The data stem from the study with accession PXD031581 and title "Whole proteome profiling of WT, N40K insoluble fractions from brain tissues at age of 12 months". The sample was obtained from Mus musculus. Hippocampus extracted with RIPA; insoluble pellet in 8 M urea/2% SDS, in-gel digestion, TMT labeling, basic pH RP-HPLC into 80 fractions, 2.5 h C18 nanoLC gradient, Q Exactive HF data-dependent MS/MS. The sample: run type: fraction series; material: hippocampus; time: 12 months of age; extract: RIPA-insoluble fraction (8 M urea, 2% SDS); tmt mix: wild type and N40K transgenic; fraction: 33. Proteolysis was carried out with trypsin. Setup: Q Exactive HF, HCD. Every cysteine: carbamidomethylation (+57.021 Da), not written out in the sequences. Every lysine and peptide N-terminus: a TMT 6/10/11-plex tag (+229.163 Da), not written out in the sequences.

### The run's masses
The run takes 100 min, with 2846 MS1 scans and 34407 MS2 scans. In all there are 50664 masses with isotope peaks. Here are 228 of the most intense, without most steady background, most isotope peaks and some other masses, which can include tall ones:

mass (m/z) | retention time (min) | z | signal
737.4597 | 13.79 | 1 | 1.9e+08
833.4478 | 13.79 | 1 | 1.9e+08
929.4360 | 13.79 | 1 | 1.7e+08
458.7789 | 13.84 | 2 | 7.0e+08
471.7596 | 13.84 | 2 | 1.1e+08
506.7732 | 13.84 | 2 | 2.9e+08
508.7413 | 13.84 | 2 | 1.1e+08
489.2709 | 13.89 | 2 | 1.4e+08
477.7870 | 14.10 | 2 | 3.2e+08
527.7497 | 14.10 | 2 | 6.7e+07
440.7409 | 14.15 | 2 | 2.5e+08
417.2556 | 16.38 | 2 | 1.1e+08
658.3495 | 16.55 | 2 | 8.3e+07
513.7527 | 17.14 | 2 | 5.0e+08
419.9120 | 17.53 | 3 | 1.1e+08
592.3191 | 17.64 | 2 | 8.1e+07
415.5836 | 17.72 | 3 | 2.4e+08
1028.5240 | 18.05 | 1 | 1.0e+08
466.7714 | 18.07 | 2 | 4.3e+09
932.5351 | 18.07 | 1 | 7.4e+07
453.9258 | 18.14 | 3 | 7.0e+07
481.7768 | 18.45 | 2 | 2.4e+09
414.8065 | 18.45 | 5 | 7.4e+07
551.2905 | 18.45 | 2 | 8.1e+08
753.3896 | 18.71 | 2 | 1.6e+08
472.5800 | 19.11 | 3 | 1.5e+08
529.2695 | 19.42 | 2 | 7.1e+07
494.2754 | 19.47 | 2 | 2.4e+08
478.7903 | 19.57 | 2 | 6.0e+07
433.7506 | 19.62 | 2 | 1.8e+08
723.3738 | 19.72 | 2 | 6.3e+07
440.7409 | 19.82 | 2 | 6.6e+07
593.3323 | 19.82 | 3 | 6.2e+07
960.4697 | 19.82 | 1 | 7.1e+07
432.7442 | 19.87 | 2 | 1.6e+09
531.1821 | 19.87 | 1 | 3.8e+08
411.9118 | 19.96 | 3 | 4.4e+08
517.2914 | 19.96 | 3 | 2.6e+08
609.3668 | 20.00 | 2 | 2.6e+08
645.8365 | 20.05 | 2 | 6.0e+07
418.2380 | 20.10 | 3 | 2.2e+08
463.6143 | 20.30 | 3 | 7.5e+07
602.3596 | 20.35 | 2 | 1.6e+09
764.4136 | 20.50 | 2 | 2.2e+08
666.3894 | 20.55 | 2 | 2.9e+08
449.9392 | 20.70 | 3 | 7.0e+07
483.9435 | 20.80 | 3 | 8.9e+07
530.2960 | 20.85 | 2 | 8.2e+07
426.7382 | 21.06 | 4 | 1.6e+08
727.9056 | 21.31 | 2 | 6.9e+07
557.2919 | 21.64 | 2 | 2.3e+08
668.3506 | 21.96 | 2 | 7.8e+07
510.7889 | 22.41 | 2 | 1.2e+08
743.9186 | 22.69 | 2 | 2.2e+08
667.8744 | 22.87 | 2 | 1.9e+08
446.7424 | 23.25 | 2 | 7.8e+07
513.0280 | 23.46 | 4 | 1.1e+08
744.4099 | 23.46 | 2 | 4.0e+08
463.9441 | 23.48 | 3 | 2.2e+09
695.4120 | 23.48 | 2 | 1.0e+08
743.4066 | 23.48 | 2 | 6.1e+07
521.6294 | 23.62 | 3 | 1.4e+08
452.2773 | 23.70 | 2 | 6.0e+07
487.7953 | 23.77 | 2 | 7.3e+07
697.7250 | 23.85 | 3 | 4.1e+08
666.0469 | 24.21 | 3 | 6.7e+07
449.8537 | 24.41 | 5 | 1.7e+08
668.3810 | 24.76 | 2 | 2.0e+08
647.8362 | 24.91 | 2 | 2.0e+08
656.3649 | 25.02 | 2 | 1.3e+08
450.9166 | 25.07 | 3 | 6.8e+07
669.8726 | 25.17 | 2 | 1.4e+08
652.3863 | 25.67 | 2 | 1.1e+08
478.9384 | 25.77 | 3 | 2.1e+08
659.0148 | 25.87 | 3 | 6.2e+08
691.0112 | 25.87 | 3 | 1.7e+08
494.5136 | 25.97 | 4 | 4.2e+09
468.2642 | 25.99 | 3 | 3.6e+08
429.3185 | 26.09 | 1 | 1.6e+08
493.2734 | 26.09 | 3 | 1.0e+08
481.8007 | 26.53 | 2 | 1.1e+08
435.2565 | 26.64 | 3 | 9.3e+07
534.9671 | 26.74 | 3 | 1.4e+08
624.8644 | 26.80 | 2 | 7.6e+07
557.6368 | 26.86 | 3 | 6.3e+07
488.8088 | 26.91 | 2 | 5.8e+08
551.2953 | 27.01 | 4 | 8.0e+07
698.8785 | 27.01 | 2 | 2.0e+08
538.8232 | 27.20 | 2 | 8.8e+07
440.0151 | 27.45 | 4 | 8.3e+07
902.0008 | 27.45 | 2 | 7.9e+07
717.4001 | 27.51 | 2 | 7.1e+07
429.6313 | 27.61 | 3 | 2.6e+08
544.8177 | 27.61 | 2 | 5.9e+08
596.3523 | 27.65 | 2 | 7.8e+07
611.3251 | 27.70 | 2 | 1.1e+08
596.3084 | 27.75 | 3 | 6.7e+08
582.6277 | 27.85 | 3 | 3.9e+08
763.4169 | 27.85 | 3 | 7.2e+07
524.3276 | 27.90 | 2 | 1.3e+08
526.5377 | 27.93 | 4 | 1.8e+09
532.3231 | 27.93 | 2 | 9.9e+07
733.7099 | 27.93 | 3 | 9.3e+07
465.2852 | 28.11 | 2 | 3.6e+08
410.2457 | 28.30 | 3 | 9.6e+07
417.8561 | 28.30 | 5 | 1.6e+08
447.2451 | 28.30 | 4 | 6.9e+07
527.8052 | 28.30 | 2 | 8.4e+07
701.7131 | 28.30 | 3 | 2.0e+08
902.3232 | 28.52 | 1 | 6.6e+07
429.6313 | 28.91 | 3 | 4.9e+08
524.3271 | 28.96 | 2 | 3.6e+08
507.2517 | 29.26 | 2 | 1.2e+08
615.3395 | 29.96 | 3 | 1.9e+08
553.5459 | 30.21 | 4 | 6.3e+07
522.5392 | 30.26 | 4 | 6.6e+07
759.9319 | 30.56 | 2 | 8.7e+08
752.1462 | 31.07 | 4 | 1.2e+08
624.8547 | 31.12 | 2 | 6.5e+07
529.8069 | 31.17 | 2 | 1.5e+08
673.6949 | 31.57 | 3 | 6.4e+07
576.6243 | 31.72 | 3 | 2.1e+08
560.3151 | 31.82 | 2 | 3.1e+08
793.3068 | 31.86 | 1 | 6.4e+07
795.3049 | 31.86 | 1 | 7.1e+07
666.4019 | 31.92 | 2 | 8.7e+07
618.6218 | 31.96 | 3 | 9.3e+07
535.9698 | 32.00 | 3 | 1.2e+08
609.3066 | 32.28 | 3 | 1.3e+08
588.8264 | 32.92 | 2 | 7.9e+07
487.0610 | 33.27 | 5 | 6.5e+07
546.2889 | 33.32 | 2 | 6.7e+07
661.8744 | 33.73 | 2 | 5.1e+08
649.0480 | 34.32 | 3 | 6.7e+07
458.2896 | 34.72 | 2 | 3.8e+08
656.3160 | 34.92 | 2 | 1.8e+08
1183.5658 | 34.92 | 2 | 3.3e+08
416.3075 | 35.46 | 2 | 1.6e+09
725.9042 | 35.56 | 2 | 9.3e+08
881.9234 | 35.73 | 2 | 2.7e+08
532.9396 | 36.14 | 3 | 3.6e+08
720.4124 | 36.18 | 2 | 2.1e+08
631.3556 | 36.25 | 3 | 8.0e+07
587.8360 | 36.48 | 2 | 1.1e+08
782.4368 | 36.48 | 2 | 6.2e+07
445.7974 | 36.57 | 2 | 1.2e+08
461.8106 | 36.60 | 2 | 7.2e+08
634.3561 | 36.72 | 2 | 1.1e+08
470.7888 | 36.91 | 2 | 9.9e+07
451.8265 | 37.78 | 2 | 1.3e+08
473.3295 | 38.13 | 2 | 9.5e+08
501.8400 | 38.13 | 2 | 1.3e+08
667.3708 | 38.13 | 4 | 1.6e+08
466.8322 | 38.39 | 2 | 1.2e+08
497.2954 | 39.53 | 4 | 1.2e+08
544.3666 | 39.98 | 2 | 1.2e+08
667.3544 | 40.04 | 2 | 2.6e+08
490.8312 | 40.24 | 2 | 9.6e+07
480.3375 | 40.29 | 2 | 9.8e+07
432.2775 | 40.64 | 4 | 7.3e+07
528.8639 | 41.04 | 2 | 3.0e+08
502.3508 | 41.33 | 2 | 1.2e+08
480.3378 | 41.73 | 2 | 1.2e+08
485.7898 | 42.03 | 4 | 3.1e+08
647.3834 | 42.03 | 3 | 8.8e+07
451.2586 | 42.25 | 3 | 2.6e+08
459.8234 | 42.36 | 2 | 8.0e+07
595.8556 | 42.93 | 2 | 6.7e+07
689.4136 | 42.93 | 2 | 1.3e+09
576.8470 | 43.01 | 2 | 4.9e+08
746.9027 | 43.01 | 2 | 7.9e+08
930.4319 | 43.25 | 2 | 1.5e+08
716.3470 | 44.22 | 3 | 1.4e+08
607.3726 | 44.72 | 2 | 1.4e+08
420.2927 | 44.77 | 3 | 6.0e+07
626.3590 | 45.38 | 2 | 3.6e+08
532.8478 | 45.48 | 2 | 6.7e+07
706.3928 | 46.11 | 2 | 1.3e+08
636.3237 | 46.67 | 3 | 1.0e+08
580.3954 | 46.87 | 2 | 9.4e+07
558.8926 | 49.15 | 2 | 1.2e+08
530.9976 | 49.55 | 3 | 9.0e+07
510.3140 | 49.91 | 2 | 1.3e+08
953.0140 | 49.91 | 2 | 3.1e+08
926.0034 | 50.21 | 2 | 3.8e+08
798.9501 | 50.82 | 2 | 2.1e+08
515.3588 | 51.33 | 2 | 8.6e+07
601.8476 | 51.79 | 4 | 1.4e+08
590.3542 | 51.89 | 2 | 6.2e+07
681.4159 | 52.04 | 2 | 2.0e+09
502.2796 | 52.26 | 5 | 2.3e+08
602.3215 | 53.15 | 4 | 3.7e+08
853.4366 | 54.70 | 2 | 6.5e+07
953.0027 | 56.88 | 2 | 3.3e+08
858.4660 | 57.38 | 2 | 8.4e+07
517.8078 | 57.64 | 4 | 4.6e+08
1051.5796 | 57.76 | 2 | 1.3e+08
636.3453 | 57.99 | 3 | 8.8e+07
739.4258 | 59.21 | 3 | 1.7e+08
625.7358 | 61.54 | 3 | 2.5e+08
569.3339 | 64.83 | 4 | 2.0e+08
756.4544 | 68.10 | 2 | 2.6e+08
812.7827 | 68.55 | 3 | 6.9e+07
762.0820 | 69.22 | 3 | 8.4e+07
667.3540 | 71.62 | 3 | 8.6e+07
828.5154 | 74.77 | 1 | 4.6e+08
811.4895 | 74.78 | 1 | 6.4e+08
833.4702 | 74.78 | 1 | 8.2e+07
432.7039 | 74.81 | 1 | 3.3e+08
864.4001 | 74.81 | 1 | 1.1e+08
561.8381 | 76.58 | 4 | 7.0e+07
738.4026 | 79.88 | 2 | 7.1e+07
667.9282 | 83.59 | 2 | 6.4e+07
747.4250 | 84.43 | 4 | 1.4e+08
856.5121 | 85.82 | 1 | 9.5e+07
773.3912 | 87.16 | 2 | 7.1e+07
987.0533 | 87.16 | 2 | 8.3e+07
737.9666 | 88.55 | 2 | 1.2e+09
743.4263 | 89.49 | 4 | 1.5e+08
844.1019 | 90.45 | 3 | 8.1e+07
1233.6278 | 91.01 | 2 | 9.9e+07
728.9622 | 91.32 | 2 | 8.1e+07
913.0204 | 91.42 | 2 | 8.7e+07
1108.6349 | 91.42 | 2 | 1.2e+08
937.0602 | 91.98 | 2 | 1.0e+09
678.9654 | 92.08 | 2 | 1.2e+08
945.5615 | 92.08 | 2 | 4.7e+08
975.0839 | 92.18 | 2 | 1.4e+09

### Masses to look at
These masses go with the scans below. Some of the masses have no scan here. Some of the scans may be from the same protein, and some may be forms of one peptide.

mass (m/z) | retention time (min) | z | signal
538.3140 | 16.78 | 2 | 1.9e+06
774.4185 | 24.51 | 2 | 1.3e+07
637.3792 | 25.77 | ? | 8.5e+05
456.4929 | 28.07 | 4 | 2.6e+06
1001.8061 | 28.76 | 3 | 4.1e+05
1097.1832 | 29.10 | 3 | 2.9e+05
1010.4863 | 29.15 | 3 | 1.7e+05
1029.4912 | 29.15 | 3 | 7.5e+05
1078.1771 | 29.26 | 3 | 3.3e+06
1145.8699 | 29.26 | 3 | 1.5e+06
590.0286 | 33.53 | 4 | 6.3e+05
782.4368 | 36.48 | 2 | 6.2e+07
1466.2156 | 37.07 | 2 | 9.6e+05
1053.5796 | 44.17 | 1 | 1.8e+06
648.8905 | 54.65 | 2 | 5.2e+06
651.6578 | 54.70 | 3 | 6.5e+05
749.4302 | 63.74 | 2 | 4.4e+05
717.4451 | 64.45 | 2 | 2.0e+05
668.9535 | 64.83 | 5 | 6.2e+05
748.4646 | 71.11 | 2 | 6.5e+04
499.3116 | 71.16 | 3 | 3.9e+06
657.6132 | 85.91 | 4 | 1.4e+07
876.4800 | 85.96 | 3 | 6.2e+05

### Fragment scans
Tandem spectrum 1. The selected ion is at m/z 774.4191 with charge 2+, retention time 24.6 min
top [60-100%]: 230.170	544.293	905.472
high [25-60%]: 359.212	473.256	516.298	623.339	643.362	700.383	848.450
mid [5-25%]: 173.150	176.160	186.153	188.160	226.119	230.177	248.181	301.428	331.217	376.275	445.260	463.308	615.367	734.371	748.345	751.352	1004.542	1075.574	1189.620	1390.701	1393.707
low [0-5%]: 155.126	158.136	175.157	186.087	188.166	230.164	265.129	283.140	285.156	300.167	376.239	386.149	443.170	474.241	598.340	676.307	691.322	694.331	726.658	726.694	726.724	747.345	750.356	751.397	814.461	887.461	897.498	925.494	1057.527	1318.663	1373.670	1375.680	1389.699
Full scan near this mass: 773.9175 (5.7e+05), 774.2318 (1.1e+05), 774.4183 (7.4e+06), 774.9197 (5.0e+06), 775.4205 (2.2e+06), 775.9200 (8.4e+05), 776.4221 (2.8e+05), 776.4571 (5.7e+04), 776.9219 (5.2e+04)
Fragment assignments: 376.28 (y1 +K), 463.31 (y2 +S), 623.34 (y3 +C), 751.40 (y4 +Q), 848.45 (y5 +P), 905.47 (y6 +G), 1004.54 (y7 +V), 1075.57 (y8 +A), 1189.62 (y9 +N), 359.21 (b1 +E), 473.26 (b2 +N), 544.29 (b3 +A), 643.36 (b4 +V), 700.38 (b5 +G), 925.49 (b7 +PQ), 734.37 (y4-17), 887.46 (y6-18), 331.22 (a1), 445.26 (a2), 516.30 (a3), 615.37 (a4), 897.50 (a7), 186.09 (int(NA)), 226.12 (int(PQ)), 283.14 (int(GPQ)), 285.16 (int(NAV)), 386.15 (int(PQC)), 443.17 (int(GPQC)), 230.17 (intact tag)
Likeliest peptide: ENAVGPQCSK
Match confidence: 99%
From: Laminin subunit alpha-1 (Lama1, P19137)

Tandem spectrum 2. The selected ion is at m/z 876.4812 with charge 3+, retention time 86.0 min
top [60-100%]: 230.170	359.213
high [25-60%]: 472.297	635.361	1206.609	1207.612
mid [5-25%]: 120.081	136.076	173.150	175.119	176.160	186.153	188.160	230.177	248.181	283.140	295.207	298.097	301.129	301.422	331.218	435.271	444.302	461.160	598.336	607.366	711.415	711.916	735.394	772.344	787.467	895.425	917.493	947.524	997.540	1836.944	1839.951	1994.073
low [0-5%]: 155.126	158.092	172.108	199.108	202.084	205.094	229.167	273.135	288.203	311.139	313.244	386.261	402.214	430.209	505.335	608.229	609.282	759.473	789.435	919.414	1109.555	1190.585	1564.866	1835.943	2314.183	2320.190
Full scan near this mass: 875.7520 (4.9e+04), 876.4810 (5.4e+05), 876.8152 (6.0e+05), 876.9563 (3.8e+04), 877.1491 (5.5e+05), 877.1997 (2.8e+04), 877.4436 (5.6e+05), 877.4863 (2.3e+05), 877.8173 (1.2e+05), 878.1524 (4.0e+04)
Fragment assignments: 175.12 (y1 +R), 288.20 (y2 +I), 435.27 (y3 +F), 598.34 (y4 +Y), 735.39 (y5 +H), 895.43 (y6 +C), 1109.56 (y8 +TI), 1206.61 (y9 +P), 359.21 (b1 +E), 472.30 (b2 +L), 635.36 (b3 +Y), 789.44 (b5 +PG), 917.49 (b6 +Q), 711.42 (b8^2 +FK), 158.09 (y1-17), 331.22 (a1), 444.30 (a2), 607.37 (a3), 199.11 (int(PT)), 273.14 (int(HY-28)), 283.14 (int(PGQ)), 298.10 (int(CH)), 301.13 (int(HY)), 311.14 (int(YF)), 430.21 (int(PGQF)), 461.16 (int(CHY)), 505.34 (int(FK)), 608.23 (int(CHYF)), 609.28 (int(PTICH)), 772.34 (int(PTICHY)), 787.47 (int(PGQFK)), 120.08 (Imm-F), 136.08 (Imm-Y), 230.17 (intact tag), 1207.61 (y9 M+1)
Likeliest peptide: ELYPGQFKPTICHYFIR
Match confidence: 99%
From: NAD-dependent protein deacetylase sirtuin-2 (Sirt2, Q8VDQ8)

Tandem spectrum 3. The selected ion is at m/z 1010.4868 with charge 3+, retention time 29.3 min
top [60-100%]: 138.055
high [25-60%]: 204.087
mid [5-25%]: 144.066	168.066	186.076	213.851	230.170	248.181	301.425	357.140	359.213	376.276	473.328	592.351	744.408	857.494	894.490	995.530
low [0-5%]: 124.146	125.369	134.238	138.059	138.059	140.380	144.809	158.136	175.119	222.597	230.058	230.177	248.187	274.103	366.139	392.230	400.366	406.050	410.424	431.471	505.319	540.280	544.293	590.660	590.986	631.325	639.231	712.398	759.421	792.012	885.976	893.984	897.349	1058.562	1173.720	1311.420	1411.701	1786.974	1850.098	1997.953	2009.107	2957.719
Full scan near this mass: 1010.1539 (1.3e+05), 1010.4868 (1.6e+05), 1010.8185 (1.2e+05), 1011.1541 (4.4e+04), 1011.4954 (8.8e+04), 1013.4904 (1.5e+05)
Fragment assignments: 376.28 (y1 +K), 505.32 (y2 +E), 592.35 (y3 +S), 359.21 (b1 +E), 544.29 (b3 +AN), 631.33 (b4 +S), 744.41 (b5 +L), 857.49 (b6 +L), 1058.56 (b8 +SN), 1411.70 (b11 +HSE), 138.06 (HexNAc fragment oxonium), 144.07 (HexNAc fragment oxonium), 168.07 (HexNAc-2H2O oxonium), 186.08 (HexNAc-H2O oxonium), 204.09 (HexNAc oxonium), 366.14 (HexHexNAc oxonium), 893.98 (Y0^2), 995.53 (Y1^2), 1786.97 (Y0), 230.17 (intact tag)
Likeliest peptide: EANSLLSNHSEK plus an N-glycan near 1241 Da; its composition is open, taking the precursor as the M+1 isotope peak
Match confidence: 90%
From: Laminin subunit alpha-1 (Lama1, P19137)

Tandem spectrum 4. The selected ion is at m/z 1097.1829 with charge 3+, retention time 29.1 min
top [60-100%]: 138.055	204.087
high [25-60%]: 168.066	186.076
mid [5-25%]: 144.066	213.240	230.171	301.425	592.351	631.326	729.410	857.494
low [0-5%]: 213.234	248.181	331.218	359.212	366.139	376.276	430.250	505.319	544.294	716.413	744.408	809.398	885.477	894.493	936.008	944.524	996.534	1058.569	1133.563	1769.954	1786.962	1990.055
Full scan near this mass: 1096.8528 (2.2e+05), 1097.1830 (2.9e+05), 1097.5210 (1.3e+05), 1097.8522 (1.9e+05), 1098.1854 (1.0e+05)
Fragment assignments: 376.28 (y1 +K), 505.32 (y2 +E), 592.35 (y3 +S), 729.41 (y4 +H), 359.21 (b1 +E), 430.25 (b2 +A), 544.29 (b3 +N), 631.33 (b4 +S), 744.41 (b5 +L), 857.49 (b6 +L), 944.52 (b7 +S), 1058.57 (b8 +N), 331.22 (a1), 716.41 (a5), 138.06 (HexNAc fragment oxonium), 144.07 (HexNAc fragment oxonium), 168.07 (HexNAc-2H2O oxonium), 186.08 (HexNAc-H2O oxonium), 204.09 (HexNAc oxonium), 366.14 (HexHexNAc oxonium), 1786.96 (Y0), 1990.06 (Y1), 230.17 (intact tag)
Likeliest peptide: EANSLLSN[+1501.5553]HSEK with an M+1 precursor
Match confidence: 90%
From: Laminin subunit alpha-1 (Lama1, P19137)

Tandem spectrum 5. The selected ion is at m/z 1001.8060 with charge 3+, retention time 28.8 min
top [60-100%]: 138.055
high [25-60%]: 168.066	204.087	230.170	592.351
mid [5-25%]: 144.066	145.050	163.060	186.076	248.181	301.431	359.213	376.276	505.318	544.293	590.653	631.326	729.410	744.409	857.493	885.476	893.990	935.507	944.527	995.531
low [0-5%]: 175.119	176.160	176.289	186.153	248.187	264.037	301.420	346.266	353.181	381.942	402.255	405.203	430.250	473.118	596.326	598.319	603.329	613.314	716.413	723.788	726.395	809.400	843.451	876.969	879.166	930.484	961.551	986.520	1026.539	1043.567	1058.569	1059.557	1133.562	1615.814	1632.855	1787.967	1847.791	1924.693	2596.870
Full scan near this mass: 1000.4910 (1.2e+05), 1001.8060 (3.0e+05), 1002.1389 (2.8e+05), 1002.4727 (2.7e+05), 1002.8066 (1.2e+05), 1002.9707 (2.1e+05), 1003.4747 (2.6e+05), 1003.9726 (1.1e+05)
Fragment assignments: 376.28 (y1 +K), 505.32 (y2 +E), 592.35 (y3 +S), 729.41 (y4 +H), 843.45 (y5 +N), 930.48 (y6 +S), 1043.57 (y7 +L), 359.21 (b1 +E), 430.25 (b2 +A), 544.29 (b3 +N), 631.33 (b4 +S), 744.41 (b5 +L), 857.49 (b6 +L), 944.53 (b7 +S), 1058.57 (b8 +N), 598.32 (b9^2 +H), 1026.54 (y7-17), 613.31 (b4-18), 726.40 (b5-18), 402.26 (a2), 603.33 (a4), 716.41 (a5), 138.06 (HexNAc fragment oxonium), 144.07 (HexNAc fragment oxonium), 168.07 (HexNAc-2H2O oxonium), 186.08 (HexNAc-H2O oxonium), 204.09 (HexNAc oxonium), 596.33 (Y0^3), 893.99 (Y0^2), 995.53 (Y1^2), 230.17 (intact tag)
Likeliest peptide: EANSLLSN[+1216.4229]HSEK
Match confidence: 90%
From: Laminin subunit alpha-1 (Lama1, P19137)

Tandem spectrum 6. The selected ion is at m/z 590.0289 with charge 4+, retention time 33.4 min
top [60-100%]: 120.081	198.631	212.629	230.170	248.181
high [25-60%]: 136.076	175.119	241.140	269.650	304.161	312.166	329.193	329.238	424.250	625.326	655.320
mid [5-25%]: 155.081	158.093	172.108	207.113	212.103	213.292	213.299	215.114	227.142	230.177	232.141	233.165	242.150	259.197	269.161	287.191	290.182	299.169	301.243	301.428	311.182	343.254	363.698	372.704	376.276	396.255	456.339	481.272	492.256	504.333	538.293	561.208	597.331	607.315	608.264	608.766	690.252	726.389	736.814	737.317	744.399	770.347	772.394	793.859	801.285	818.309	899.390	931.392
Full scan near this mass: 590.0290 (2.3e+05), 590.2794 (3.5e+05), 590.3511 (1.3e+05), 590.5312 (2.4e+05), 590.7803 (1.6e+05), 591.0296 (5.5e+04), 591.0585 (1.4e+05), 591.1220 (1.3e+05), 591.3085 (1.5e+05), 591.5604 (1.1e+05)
Fragment assignments: 175.12 (y1 +R), 232.14 (y2 +G), 329.19 (y3 +P), 492.26 (y4 +Y), 655.32 (y5 +Y), 770.35 (y6 +D), 899.39 (y7 +E), 608.26 (y9^2 +CR), 736.81 (y11^2 +QE), 287.19 (b1 +G), 424.25 (b2 +H), 212.63 (b2^2), 481.27 (b3 +G), 241.14 (b3^2), 538.29 (b4 +G), 269.65 (b4^2), 625.33 (b5 +S), 772.39 (b6 +F), 158.09 (y1-17), 215.11 (y2-17), 311.18 (y3-18), 312.17 (y3-17), 607.32 (b5-18), 304.16 (b5-18^2), 259.20 (a1), 396.26 (a2), 597.33 (a5), 744.40 (a6), 155.08 (int(PG)), 242.15 (int(IQ)), 561.21 (int(CRED)), 120.08 (Imm-F), 136.08 (Imm-Y), 230.17 (intact tag), 608.77 (y9^2 M+1), 737.32 (y11^2 M+1)
Likeliest peptide: GHGGSFIQECREDYYPGR
Match confidence: 99%
From: Prickle-like protein 2 (Prickle2, Q80Y24)

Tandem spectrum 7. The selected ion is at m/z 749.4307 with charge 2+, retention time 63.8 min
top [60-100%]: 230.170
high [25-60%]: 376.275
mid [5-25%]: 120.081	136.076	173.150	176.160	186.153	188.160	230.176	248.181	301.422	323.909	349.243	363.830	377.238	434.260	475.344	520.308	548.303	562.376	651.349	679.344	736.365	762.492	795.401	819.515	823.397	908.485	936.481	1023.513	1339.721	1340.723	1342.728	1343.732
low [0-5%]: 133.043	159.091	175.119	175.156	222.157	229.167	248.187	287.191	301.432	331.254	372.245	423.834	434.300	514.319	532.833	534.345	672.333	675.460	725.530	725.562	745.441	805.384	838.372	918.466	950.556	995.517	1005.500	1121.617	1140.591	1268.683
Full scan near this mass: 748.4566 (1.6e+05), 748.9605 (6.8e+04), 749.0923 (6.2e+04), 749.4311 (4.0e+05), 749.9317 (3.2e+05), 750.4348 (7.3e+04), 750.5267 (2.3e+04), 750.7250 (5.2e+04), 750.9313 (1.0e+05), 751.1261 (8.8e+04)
Fragment assignments: 376.28 (y1 +K), 475.34 (y2 +V), 562.38 (y3 +S), 675.46 (y4 +L), 762.49 (y5 +S), 819.52 (y6 +G), 950.56 (y7 +M), 1121.62 (y9 +GN), 377.24 (b1 +F), 434.26 (b2 +G), 548.30 (b3 +N), 679.34 (b4 +M), 736.37 (b5 +G), 823.40 (b6 +S), 936.48 (b7 +L), 1023.51 (b8 +S), 805.38 (b6-18), 918.47 (b7-18), 1005.50 (b8-18), 349.24 (a1), 520.31 (a3), 651.35 (a4), 795.40 (a6), 908.49 (a7), 995.52 (a8), 120.08 (Imm-F), 230.17 (intact tag)
Likeliest peptide: FGNMGSLSVK
Match confidence: 99%
From: Laminin subunit alpha-1 (Lama1, P19137)

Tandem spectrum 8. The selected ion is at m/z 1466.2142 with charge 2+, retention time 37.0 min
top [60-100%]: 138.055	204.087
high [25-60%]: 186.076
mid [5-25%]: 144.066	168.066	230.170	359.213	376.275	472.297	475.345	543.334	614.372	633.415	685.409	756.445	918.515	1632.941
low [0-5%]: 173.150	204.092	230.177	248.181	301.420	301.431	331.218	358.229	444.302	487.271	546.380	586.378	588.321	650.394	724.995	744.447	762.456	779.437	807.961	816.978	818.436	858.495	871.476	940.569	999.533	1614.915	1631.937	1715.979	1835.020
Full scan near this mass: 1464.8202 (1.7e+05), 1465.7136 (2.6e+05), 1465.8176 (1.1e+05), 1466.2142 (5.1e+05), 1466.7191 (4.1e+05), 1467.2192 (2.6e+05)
Fragment assignments: 376.28 (y1 +K), 475.35 (y2 +V), 546.38 (y3 +A), 633.42 (y4 +S), 762.46 (y5 +E), 359.21 (b1 +E), 472.30 (b2 +L), 543.33 (b3 +A), 614.37 (b4 +A), 685.41 (b5 +A), 756.45 (b6 +A), 999.53 (b8 +NE), 744.45 (y5-18), 858.50 (y6-18), 331.22 (a1), 444.30 (a2), 586.38 (a4), 138.06 (HexNAc fragment oxonium), 144.07 (HexNAc fragment oxonium), 168.07 (HexNAc-2H2O oxonium), 186.08 (HexNAc-H2O oxonium), 204.09 (HexNAc oxonium), 1631.94 (Y0), 1835.02 (Y1), 230.17 (intact tag), 1632.94 (Y0 M+1)
Likeliest peptide: ELAAAAN[+1298.4760]ESAVK with an M+1 precursor
Match confidence: 90%
From: Laminin subunit alpha-1 (Lama1, P19137)

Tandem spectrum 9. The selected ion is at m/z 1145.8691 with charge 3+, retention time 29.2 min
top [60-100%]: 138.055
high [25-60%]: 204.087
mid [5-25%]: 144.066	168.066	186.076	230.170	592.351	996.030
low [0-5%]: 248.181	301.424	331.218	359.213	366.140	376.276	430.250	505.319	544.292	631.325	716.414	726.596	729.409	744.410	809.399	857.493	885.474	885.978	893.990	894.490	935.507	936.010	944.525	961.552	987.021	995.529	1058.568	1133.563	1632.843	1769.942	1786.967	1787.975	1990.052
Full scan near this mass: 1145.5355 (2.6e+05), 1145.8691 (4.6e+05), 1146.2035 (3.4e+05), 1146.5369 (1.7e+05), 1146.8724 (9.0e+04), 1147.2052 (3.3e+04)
Fragment assignments: 376.28 (y1 +K), 505.32 (y2 +E), 592.35 (y3 +S), 729.41 (y4 +H), 359.21 (b1 +E), 430.25 (b2 +A), 544.29 (b3 +N), 631.33 (b4 +S), 744.41 (b5 +L), 857.49 (b6 +L), 944.53 (b7 +S), 1058.57 (b8 +N), 331.22 (a1), 716.41 (a5), 138.06 (HexNAc fragment oxonium), 144.07 (HexNAc fragment oxonium), 168.07 (HexNAc-2H2O oxonium), 186.08 (HexNAc-H2O oxonium), 204.09 (HexNAc oxonium), 366.14 (HexHexNAc oxonium), 893.99 (Y0^2), 995.53 (Y1^2), 1786.97 (Y0), 1990.05 (Y1), 230.17 (intact tag), 894.49 (Y0^2 M+1), 996.03 (Y1^2 M+1), 1787.98 (Y0 M+1)
Likeliest peptide: EANSLLSNHSEK with an N-glycan of about 1648 Da, composition not settled, taking the precursor as the M+1 isotope peak
Match confidence: 90%
From: Laminin subunit alpha-1 (Lama1, P19137)

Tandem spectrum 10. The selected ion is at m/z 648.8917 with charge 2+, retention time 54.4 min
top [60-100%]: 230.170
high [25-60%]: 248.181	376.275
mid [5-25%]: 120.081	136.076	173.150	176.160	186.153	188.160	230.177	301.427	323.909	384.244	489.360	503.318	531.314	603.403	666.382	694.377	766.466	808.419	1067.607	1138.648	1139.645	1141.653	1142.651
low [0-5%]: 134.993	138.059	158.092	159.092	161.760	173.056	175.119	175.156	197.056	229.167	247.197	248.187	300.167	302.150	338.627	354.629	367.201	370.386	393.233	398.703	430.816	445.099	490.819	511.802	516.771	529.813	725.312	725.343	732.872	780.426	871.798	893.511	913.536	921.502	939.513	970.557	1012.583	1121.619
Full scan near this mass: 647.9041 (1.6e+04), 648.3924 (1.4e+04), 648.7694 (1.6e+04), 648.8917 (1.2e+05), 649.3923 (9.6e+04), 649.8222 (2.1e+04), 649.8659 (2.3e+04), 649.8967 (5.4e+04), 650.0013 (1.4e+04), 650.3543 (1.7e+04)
Fragment assignments: 376.28 (y1 +K), 489.36 (y2 +L), 603.40 (y3 +N), 766.47 (y4 +Y), 913.54 (y5 +F), 970.56 (y6 +G), 384.24 (b2 +PG), 531.31 (b3 +F), 694.38 (b4 +Y), 808.42 (b5 +N), 921.50 (b6 +L), 503.32 (a3), 666.38 (a4), 780.43 (a5), 893.51 (a6), 120.08 (Imm-F), 136.08 (Imm-Y), 230.17 (intact tag)
Likeliest peptide: PGFYNLK
Match confidence: 99%
From: Laminin subunit alpha-1 (Lama1, P19137)

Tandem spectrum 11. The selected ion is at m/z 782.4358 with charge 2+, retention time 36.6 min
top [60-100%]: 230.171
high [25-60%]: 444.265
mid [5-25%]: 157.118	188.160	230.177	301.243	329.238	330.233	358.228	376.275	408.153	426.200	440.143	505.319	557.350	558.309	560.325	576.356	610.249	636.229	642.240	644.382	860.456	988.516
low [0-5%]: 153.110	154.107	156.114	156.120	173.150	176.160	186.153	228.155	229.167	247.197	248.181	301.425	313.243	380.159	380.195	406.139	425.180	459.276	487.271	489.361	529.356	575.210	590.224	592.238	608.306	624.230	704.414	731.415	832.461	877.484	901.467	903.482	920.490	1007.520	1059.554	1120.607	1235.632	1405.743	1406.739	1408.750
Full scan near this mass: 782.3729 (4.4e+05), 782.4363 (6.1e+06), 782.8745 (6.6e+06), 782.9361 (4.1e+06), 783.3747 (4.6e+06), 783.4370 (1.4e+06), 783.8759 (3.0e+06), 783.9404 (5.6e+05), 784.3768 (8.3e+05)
Fragment assignments: 376.28 (y1 +K), 505.32 (y2 +E), 576.36 (y3 +A), 704.41 (y4 +Q), 920.49 (y6 +SE), 1007.52 (y7 +S), 1120.61 (y8 +L), 1235.63 (y9 +D), 329.24 (b1 +V), 444.27 (b2 +D), 557.35 (b3 +L), 644.38 (b4 +S), 731.42 (b5 +S), 860.46 (b6 +E), 988.52 (b7 +Q), 1059.55 (b8 +A), 301.24 (a1), 529.36 (a3), 832.46 (a6), 230.17 (intact tag)
Likeliest peptide: VDLSSEQAEK
Match confidence: 99%
From: Protein FAM98B (Fam98b, Q80VD1)

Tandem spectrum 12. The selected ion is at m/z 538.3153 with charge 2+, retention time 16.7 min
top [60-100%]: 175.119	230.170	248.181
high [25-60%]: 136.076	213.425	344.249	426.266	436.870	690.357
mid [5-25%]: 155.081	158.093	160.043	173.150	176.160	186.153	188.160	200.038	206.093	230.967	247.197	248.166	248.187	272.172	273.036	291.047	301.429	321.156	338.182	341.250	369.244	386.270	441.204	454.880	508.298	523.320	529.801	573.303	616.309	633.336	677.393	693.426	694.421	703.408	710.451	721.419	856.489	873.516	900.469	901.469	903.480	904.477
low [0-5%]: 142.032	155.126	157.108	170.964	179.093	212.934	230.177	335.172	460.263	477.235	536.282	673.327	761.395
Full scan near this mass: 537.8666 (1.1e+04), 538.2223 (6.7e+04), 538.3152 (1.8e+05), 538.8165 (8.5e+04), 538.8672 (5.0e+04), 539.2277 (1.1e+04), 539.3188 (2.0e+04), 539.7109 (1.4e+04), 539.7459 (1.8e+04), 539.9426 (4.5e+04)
Fragment assignments: 175.12 (y1 +R), 338.18 (y2 +Y), 536.28 (y4 +PT), 633.34 (y5 +P), 690.36 (y6 +G), 386.27 (b1 +R), 157.11 (y1-18), 158.09 (y1-17), 321.16 (y2-17), 616.31 (y5-17), 673.33 (y6-17), 426.27 (b2-17), 523.32 (b3-17), 721.42 (b5-17), 529.80 (precursor-17^2), 136.08 (Imm-Y), 230.17 (intact tag)
Likeliest peptide: RGPPTYR
Match confidence: 98%
From: Laminin subunit alpha-1 (Lama1, P19137)

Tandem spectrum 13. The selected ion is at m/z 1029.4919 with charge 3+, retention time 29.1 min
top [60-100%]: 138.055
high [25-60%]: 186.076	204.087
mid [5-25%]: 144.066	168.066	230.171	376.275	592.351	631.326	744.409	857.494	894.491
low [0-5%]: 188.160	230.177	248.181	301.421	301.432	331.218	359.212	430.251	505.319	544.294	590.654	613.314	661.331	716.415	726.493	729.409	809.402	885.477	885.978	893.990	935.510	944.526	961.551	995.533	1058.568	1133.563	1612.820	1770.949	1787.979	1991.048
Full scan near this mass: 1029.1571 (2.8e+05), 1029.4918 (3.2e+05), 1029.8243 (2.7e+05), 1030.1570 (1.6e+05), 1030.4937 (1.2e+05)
Fragment assignments: 376.28 (y1 +K), 505.32 (y2 +E), 592.35 (y3 +S), 729.41 (y4 +H), 359.21 (b1 +E), 430.25 (b2 +A), 544.29 (b3 +N), 631.33 (b4 +S), 744.41 (b5 +L), 857.49 (b6 +L), 944.53 (b7 +S), 1058.57 (b8 +N), 613.31 (b4-18), 331.22 (a1), 716.42 (a5), 138.06 (HexNAc fragment oxonium), 144.07 (HexNAc fragment oxonium), 168.07 (HexNAc-2H2O oxonium), 186.08 (HexNAc-H2O oxonium), 204.09 (HexNAc oxonium), 893.99 (Y0^2), 995.53 (Y1^2), 230.17 (intact tag), 894.49 (Y0^2 M+1)
Likeliest peptide: EANSLLSN[+1298.4760]HSEK with an M+1 precursor
Match confidence: 90%
From: Laminin subunit alpha-1 (Lama1, P19137)

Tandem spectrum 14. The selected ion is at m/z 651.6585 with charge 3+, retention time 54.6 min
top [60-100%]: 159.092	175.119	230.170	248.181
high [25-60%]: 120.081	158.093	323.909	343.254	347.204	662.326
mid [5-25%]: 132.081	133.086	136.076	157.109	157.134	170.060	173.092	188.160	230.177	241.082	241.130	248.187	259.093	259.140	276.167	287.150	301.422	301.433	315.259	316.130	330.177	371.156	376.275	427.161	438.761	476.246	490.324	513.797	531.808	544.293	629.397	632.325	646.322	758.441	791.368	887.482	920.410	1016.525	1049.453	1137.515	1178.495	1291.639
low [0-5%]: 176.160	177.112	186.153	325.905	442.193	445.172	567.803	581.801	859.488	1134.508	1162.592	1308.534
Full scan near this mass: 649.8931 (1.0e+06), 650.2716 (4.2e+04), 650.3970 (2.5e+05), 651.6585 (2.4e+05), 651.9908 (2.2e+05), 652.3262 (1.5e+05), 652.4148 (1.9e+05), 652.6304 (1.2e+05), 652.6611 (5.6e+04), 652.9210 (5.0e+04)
Fragment assignments: 175.12 (y1 +R), 276.17 (y2 +T), 347.20 (y3 +A), 476.25 (y4 +E), 662.33 (y5 +W), 791.37 (y6 +E), 920.41 (y7 +E), 1049.45 (y8 +E), 1178.50 (y9 +E), 343.25 (b1 +L), 490.32 (b2 +F), 1162.59 (b7), 581.80 (b7^2), 1291.64 (b8 +E), 646.32 (b8^2), 157.11 (y1-18), 158.09 (y1-17), 259.14 (y2-17), 330.18 (y3-17), 629.40 (b3-17), 758.44 (b4-17), 887.48 (b5-17), 1016.53 (b6-17), 315.26 (a1), 173.09 (int(AT)), 241.08 (int(EE-18)), 259.09 (int(EE)), 316.13 (int(EW)), 427.16 (int(EEW-18)), 445.17 (int(EEW)), 120.08 (Imm-F), 159.09 (Imm-W), 230.17 (intact tag)
Likeliest peptide: LFREEEEEWEATR
Match confidence: 99%
From: Paraneoplastic antigen Ma3 homolog (Pnma3, Q8JZW8)

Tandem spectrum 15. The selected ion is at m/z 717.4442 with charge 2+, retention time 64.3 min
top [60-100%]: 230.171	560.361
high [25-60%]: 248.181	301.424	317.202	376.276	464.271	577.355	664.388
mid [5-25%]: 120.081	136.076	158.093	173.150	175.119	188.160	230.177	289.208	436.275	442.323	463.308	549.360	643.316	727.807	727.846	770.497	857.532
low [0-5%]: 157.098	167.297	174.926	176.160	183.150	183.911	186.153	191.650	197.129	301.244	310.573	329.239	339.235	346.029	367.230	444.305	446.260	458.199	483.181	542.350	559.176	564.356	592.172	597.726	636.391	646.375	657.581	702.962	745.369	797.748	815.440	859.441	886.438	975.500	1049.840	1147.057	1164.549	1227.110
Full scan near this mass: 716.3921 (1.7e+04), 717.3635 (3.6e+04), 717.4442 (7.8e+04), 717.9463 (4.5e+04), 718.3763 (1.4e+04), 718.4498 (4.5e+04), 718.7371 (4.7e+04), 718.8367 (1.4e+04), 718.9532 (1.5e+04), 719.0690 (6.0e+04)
Fragment assignments: 376.28 (y1 +K), 463.31 (y2 +S), 560.36 (y3 +P), 770.50 (y5 +PI), 857.53 (y6 +S), 317.20 (b1 +S), 464.27 (b2 +F), 577.36 (b3 +I), 664.39 (b4 +S), 542.35 (y3-18), 446.26 (b2-18), 646.38 (b4-18), 289.21 (a1), 436.28 (a2), 549.36 (a3), 636.39 (a4), 120.08 (Imm-F), 230.17 (intact tag)
Likeliest peptide: SFISPIPSK
Match confidence: 99%
From: Transcription factor 20 (Tcf20, Q9EPQ8)

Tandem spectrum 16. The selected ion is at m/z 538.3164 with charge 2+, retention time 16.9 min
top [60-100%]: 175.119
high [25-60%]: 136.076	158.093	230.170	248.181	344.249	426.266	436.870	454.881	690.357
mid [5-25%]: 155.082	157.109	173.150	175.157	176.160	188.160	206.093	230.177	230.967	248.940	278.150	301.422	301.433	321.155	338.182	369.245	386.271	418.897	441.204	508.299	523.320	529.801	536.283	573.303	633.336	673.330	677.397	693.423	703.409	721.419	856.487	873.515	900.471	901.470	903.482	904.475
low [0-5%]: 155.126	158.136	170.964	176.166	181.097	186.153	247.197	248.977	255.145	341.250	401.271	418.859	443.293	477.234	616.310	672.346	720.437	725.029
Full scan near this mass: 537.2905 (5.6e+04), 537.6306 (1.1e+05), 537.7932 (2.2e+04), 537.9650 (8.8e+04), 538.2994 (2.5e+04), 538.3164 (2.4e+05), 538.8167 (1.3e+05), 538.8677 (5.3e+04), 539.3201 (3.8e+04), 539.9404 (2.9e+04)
The same precursor as scan 12 and at about the same time. Recurring here: scan 12's b1, y1, y2, y4, y5 and y6.
Fragment assignments: 175.12 (y1 +R), 338.18 (y2 +Y), 536.28 (y4 +PT), 633.34 (y5 +P), 690.36 (y6 +G), 386.27 (b1 +R), 443.29 (b2 +G), 157.11 (y1-18), 158.09 (y1-17), 321.16 (y2-17), 616.31 (y5-17), 672.35 (y6-18), 673.33 (y6-17), 426.27 (b2-17), 523.32 (b3-17), 720.44 (b5-18), 721.42 (b5-17), 529.80 (precursor-17^2), 155.08 (int(GP)), 136.08 (Imm-Y), 230.17 (intact tag)
Likeliest peptide: RGPPTYR
Match confidence: 99%
From: Laminin subunit alpha-1 (Lama1, P19137)

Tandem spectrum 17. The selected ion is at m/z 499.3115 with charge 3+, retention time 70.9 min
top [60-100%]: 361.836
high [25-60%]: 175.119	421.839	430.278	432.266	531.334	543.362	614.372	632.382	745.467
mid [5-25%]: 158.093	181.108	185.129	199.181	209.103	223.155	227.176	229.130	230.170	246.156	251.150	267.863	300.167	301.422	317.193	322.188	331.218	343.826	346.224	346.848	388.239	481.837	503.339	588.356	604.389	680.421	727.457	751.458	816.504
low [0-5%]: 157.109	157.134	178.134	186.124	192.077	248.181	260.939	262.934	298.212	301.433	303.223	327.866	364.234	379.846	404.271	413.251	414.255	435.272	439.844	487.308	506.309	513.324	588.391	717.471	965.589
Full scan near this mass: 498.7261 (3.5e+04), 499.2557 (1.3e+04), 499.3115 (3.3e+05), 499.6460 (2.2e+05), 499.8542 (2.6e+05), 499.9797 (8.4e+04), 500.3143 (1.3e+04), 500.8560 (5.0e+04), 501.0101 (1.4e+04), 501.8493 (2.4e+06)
Fragment assignments: 175.12 (y1 +R), 246.16 (y2 +A), 317.19 (y3 +A), 430.28 (y4 +L), 543.36 (y5 +L), 680.42 (y6 +H), 751.46 (y7 +A), 965.59 (y9 +TL), 331.22 (b1 +T), 432.27 (b2 +T), 531.33 (b3 +V), 632.38 (b4 +T), 745.47 (b5 +L), 816.50 (b6 +A), 157.11 (y1-18), 158.09 (y1-17), 229.13 (y2-17), 300.17 (y3-17), 413.25 (y4-17), 414.26 (b2-18), 513.32 (b3-18), 614.37 (b4-18), 727.46 (b5-18), 303.22 (a1), 404.27 (a2), 503.34 (a3), 604.39 (a4), 717.47 (a5), 157.13 (int(LA-28)), 181.11 (int(AH-28)), 185.13 (int(LA)), 199.18 (int(LL-28)), 209.10 (int(AH)), 223.16 (int(HL-28)), 227.18 (int(LL)), 251.15 (int(HL)), 298.21 (int(LLA)), 322.19 (int(LAH)), 364.23 (int(HLL)), 435.27 (int(LAHL)), 230.17 (intact tag)
Likeliest peptide: TTVTLAHLLAAR
Match confidence: 99%
From: Protein FAM98B (Fam98b, Q80VD1)

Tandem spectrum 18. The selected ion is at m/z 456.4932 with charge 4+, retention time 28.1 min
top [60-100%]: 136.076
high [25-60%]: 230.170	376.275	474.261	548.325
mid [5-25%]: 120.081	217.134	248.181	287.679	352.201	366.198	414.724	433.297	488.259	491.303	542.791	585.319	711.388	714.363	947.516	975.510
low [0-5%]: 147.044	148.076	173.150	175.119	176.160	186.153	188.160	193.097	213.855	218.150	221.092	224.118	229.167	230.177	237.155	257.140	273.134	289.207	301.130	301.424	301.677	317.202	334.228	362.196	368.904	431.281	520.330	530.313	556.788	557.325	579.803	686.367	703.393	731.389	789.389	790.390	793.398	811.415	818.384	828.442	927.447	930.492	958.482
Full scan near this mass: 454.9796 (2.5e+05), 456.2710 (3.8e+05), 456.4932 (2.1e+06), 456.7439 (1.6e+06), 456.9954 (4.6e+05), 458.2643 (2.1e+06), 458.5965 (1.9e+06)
Fragment assignments: 376.28 (y1 +K), 491.30 (y2 +N[+0.9840]), 548.33 (y3 +G), 711.39 (y4 +Y), 317.20 (b1 +S), 237.16 (b2^2 +R), 301.68 (b3^2 +E), 731.39 (b4 +E), 366.20 (b4^2), 828.44 (b5 +P), 414.72 (b5^2), 975.51 (b6 +F), 488.26 (b6^2), 556.79 (b7^2 +H), 530.31 (y3-18), 585.32 (b3-17), 714.36 (b4-17), 811.42 (b5-17), 958.48 (b6-17), 289.21 (a1), 703.39 (a4), 947.52 (a6), 193.10 (int(YG-28)), 221.09 (int(YG)), 273.13 (int(HY-28)), 301.13 (int(HY)), 120.08 (Imm-F), 136.08 (Imm-Y), 230.17 (intact tag)
Likeliest peptide: SREEPFHYGN[+0.9840]K
Match confidence: 99%
From: Prickle-like protein 2 (Prickle2, Q80Y24)

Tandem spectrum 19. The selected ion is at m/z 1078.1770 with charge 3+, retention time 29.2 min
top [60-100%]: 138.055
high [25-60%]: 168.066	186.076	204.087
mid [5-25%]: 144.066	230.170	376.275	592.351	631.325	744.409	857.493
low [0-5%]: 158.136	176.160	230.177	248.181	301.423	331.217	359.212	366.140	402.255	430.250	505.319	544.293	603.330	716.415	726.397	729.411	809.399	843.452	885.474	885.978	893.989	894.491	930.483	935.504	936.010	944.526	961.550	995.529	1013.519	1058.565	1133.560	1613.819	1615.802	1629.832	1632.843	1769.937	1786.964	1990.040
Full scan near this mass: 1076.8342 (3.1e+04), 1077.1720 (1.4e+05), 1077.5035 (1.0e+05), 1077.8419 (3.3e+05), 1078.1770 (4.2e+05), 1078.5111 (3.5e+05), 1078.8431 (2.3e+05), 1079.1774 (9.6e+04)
Fragment assignments: 376.28 (y1 +K), 505.32 (y2 +E), 592.35 (y3 +S), 729.41 (y4 +H), 843.45 (y5 +N), 930.48 (y6 +S), 359.21 (b1 +E), 430.25 (b2 +A), 544.29 (b3 +N), 631.33 (b4 +S), 744.41 (b5 +L), 857.49 (b6 +L), 944.53 (b7 +S), 1058.57 (b8 +N), 726.40 (b5-18), 331.22 (a1), 402.26 (a2), 603.33 (a4), 716.42 (a5), 138.06 (HexNAc fragment oxonium), 144.07 (HexNAc fragment oxonium), 168.07 (HexNAc-2H2O oxonium), 186.08 (HexNAc-H2O oxonium), 204.09 (HexNAc oxonium), 366.14 (HexHexNAc oxonium), 893.99 (Y0^2), 995.53 (Y1^2), 1786.96 (Y0), 1990.04 (Y1), 230.17 (intact tag), 894.49 (Y0^2 M+1)
Likeliest peptide: EANSLLSNHSEK, glycosylated (about 1445 Da of glycan, composition uncertain), taking the precursor as the M+1 isotope peak
Match confidence: 90%
From: Laminin subunit alpha-1 (Lama1, P19137)

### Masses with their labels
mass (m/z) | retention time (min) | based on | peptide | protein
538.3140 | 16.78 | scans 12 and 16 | RGPPTYR | Lama1
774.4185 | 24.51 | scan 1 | ENAVGPQCSK | Lama1
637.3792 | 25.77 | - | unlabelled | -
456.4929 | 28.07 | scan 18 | SREEPFHYGN[+0.9840]K | Prickle2
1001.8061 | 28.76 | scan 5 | EANSLLSN[+1216.4229]HSEK | Lama1
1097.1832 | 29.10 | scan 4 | EANSLLSN[+1501.5553]HSEK with an M+1 precursor | Lama1
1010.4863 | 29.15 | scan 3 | EANSLLSNHSEK with an N-glycan of about 1241 Da, composition not settled, taking the precursor as the M+1 isotope peak | Lama1
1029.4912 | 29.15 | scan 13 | EANSLLSN[+1298.4760]HSEK with an M+1 precursor | Lama1
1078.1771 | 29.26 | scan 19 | EANSLLSNHSEK carrying about 1445 Da of N-glycan of unsettled composition, taking the precursor as the M+1 isotope peak | Lama1
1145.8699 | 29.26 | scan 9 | EANSLLSNHSEK with an N-glycan of about 1648 Da, composition not settled, taking the precursor as the M+1 isotope peak | Lama1
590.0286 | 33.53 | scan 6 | GHGGSFIQECREDYYPGR | Prickle2
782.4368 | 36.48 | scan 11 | VDLSSEQAEK | Fam98b
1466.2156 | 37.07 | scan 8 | ELAAAAN[+1298.4760]ESAVK with an M+1 precursor | Lama1
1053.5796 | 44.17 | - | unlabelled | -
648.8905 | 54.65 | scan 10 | PGFYNLK | Lama1
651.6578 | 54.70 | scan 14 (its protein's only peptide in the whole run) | LFREEEEEWEATR | Pnma3 (rests on one peptide)
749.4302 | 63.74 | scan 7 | FGNMGSLSVK | Lama1
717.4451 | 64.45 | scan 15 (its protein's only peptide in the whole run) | SFISPIPSK | Tcf20 (rests on one peptide)
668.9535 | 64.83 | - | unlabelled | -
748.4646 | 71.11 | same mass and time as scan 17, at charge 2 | TTVTLAHLLAAR | Fam98b
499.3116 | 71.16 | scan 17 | TTVTLAHLLAAR | Fam98b
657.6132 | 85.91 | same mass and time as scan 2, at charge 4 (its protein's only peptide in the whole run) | ELYPGQFKPTICHYFIR | Sirt2 (rests on one peptide)
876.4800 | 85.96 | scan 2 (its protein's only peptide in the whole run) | ELYPGQFKPTICHYFIR | Sirt2 (rests on one peptide)

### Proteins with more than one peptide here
- Scans 1, 3, 4, 5, 7, 8, 9, 10, 12, 13, 16 and 19: 6 peptides of Laminin subunit alpha-1 (Lama1, P19137). These scans cover residues 176-182, 494-500, 1129-1138, 1756-1767, 2020-2031 and 2216-2225 of its 3083 residues.
- Scans 6 and 18: 2 peptides of Prickle-like protein 2 (Prickle2, Q80Y24). These scans cover residues 396-406 and 459-476 of its 845 residues.
- Scans 11 and 17: 2 peptides of Protein FAM98B (Fam98b, Q80VD1). These scans cover residues 197-206 and 264-275 of its 429 residues.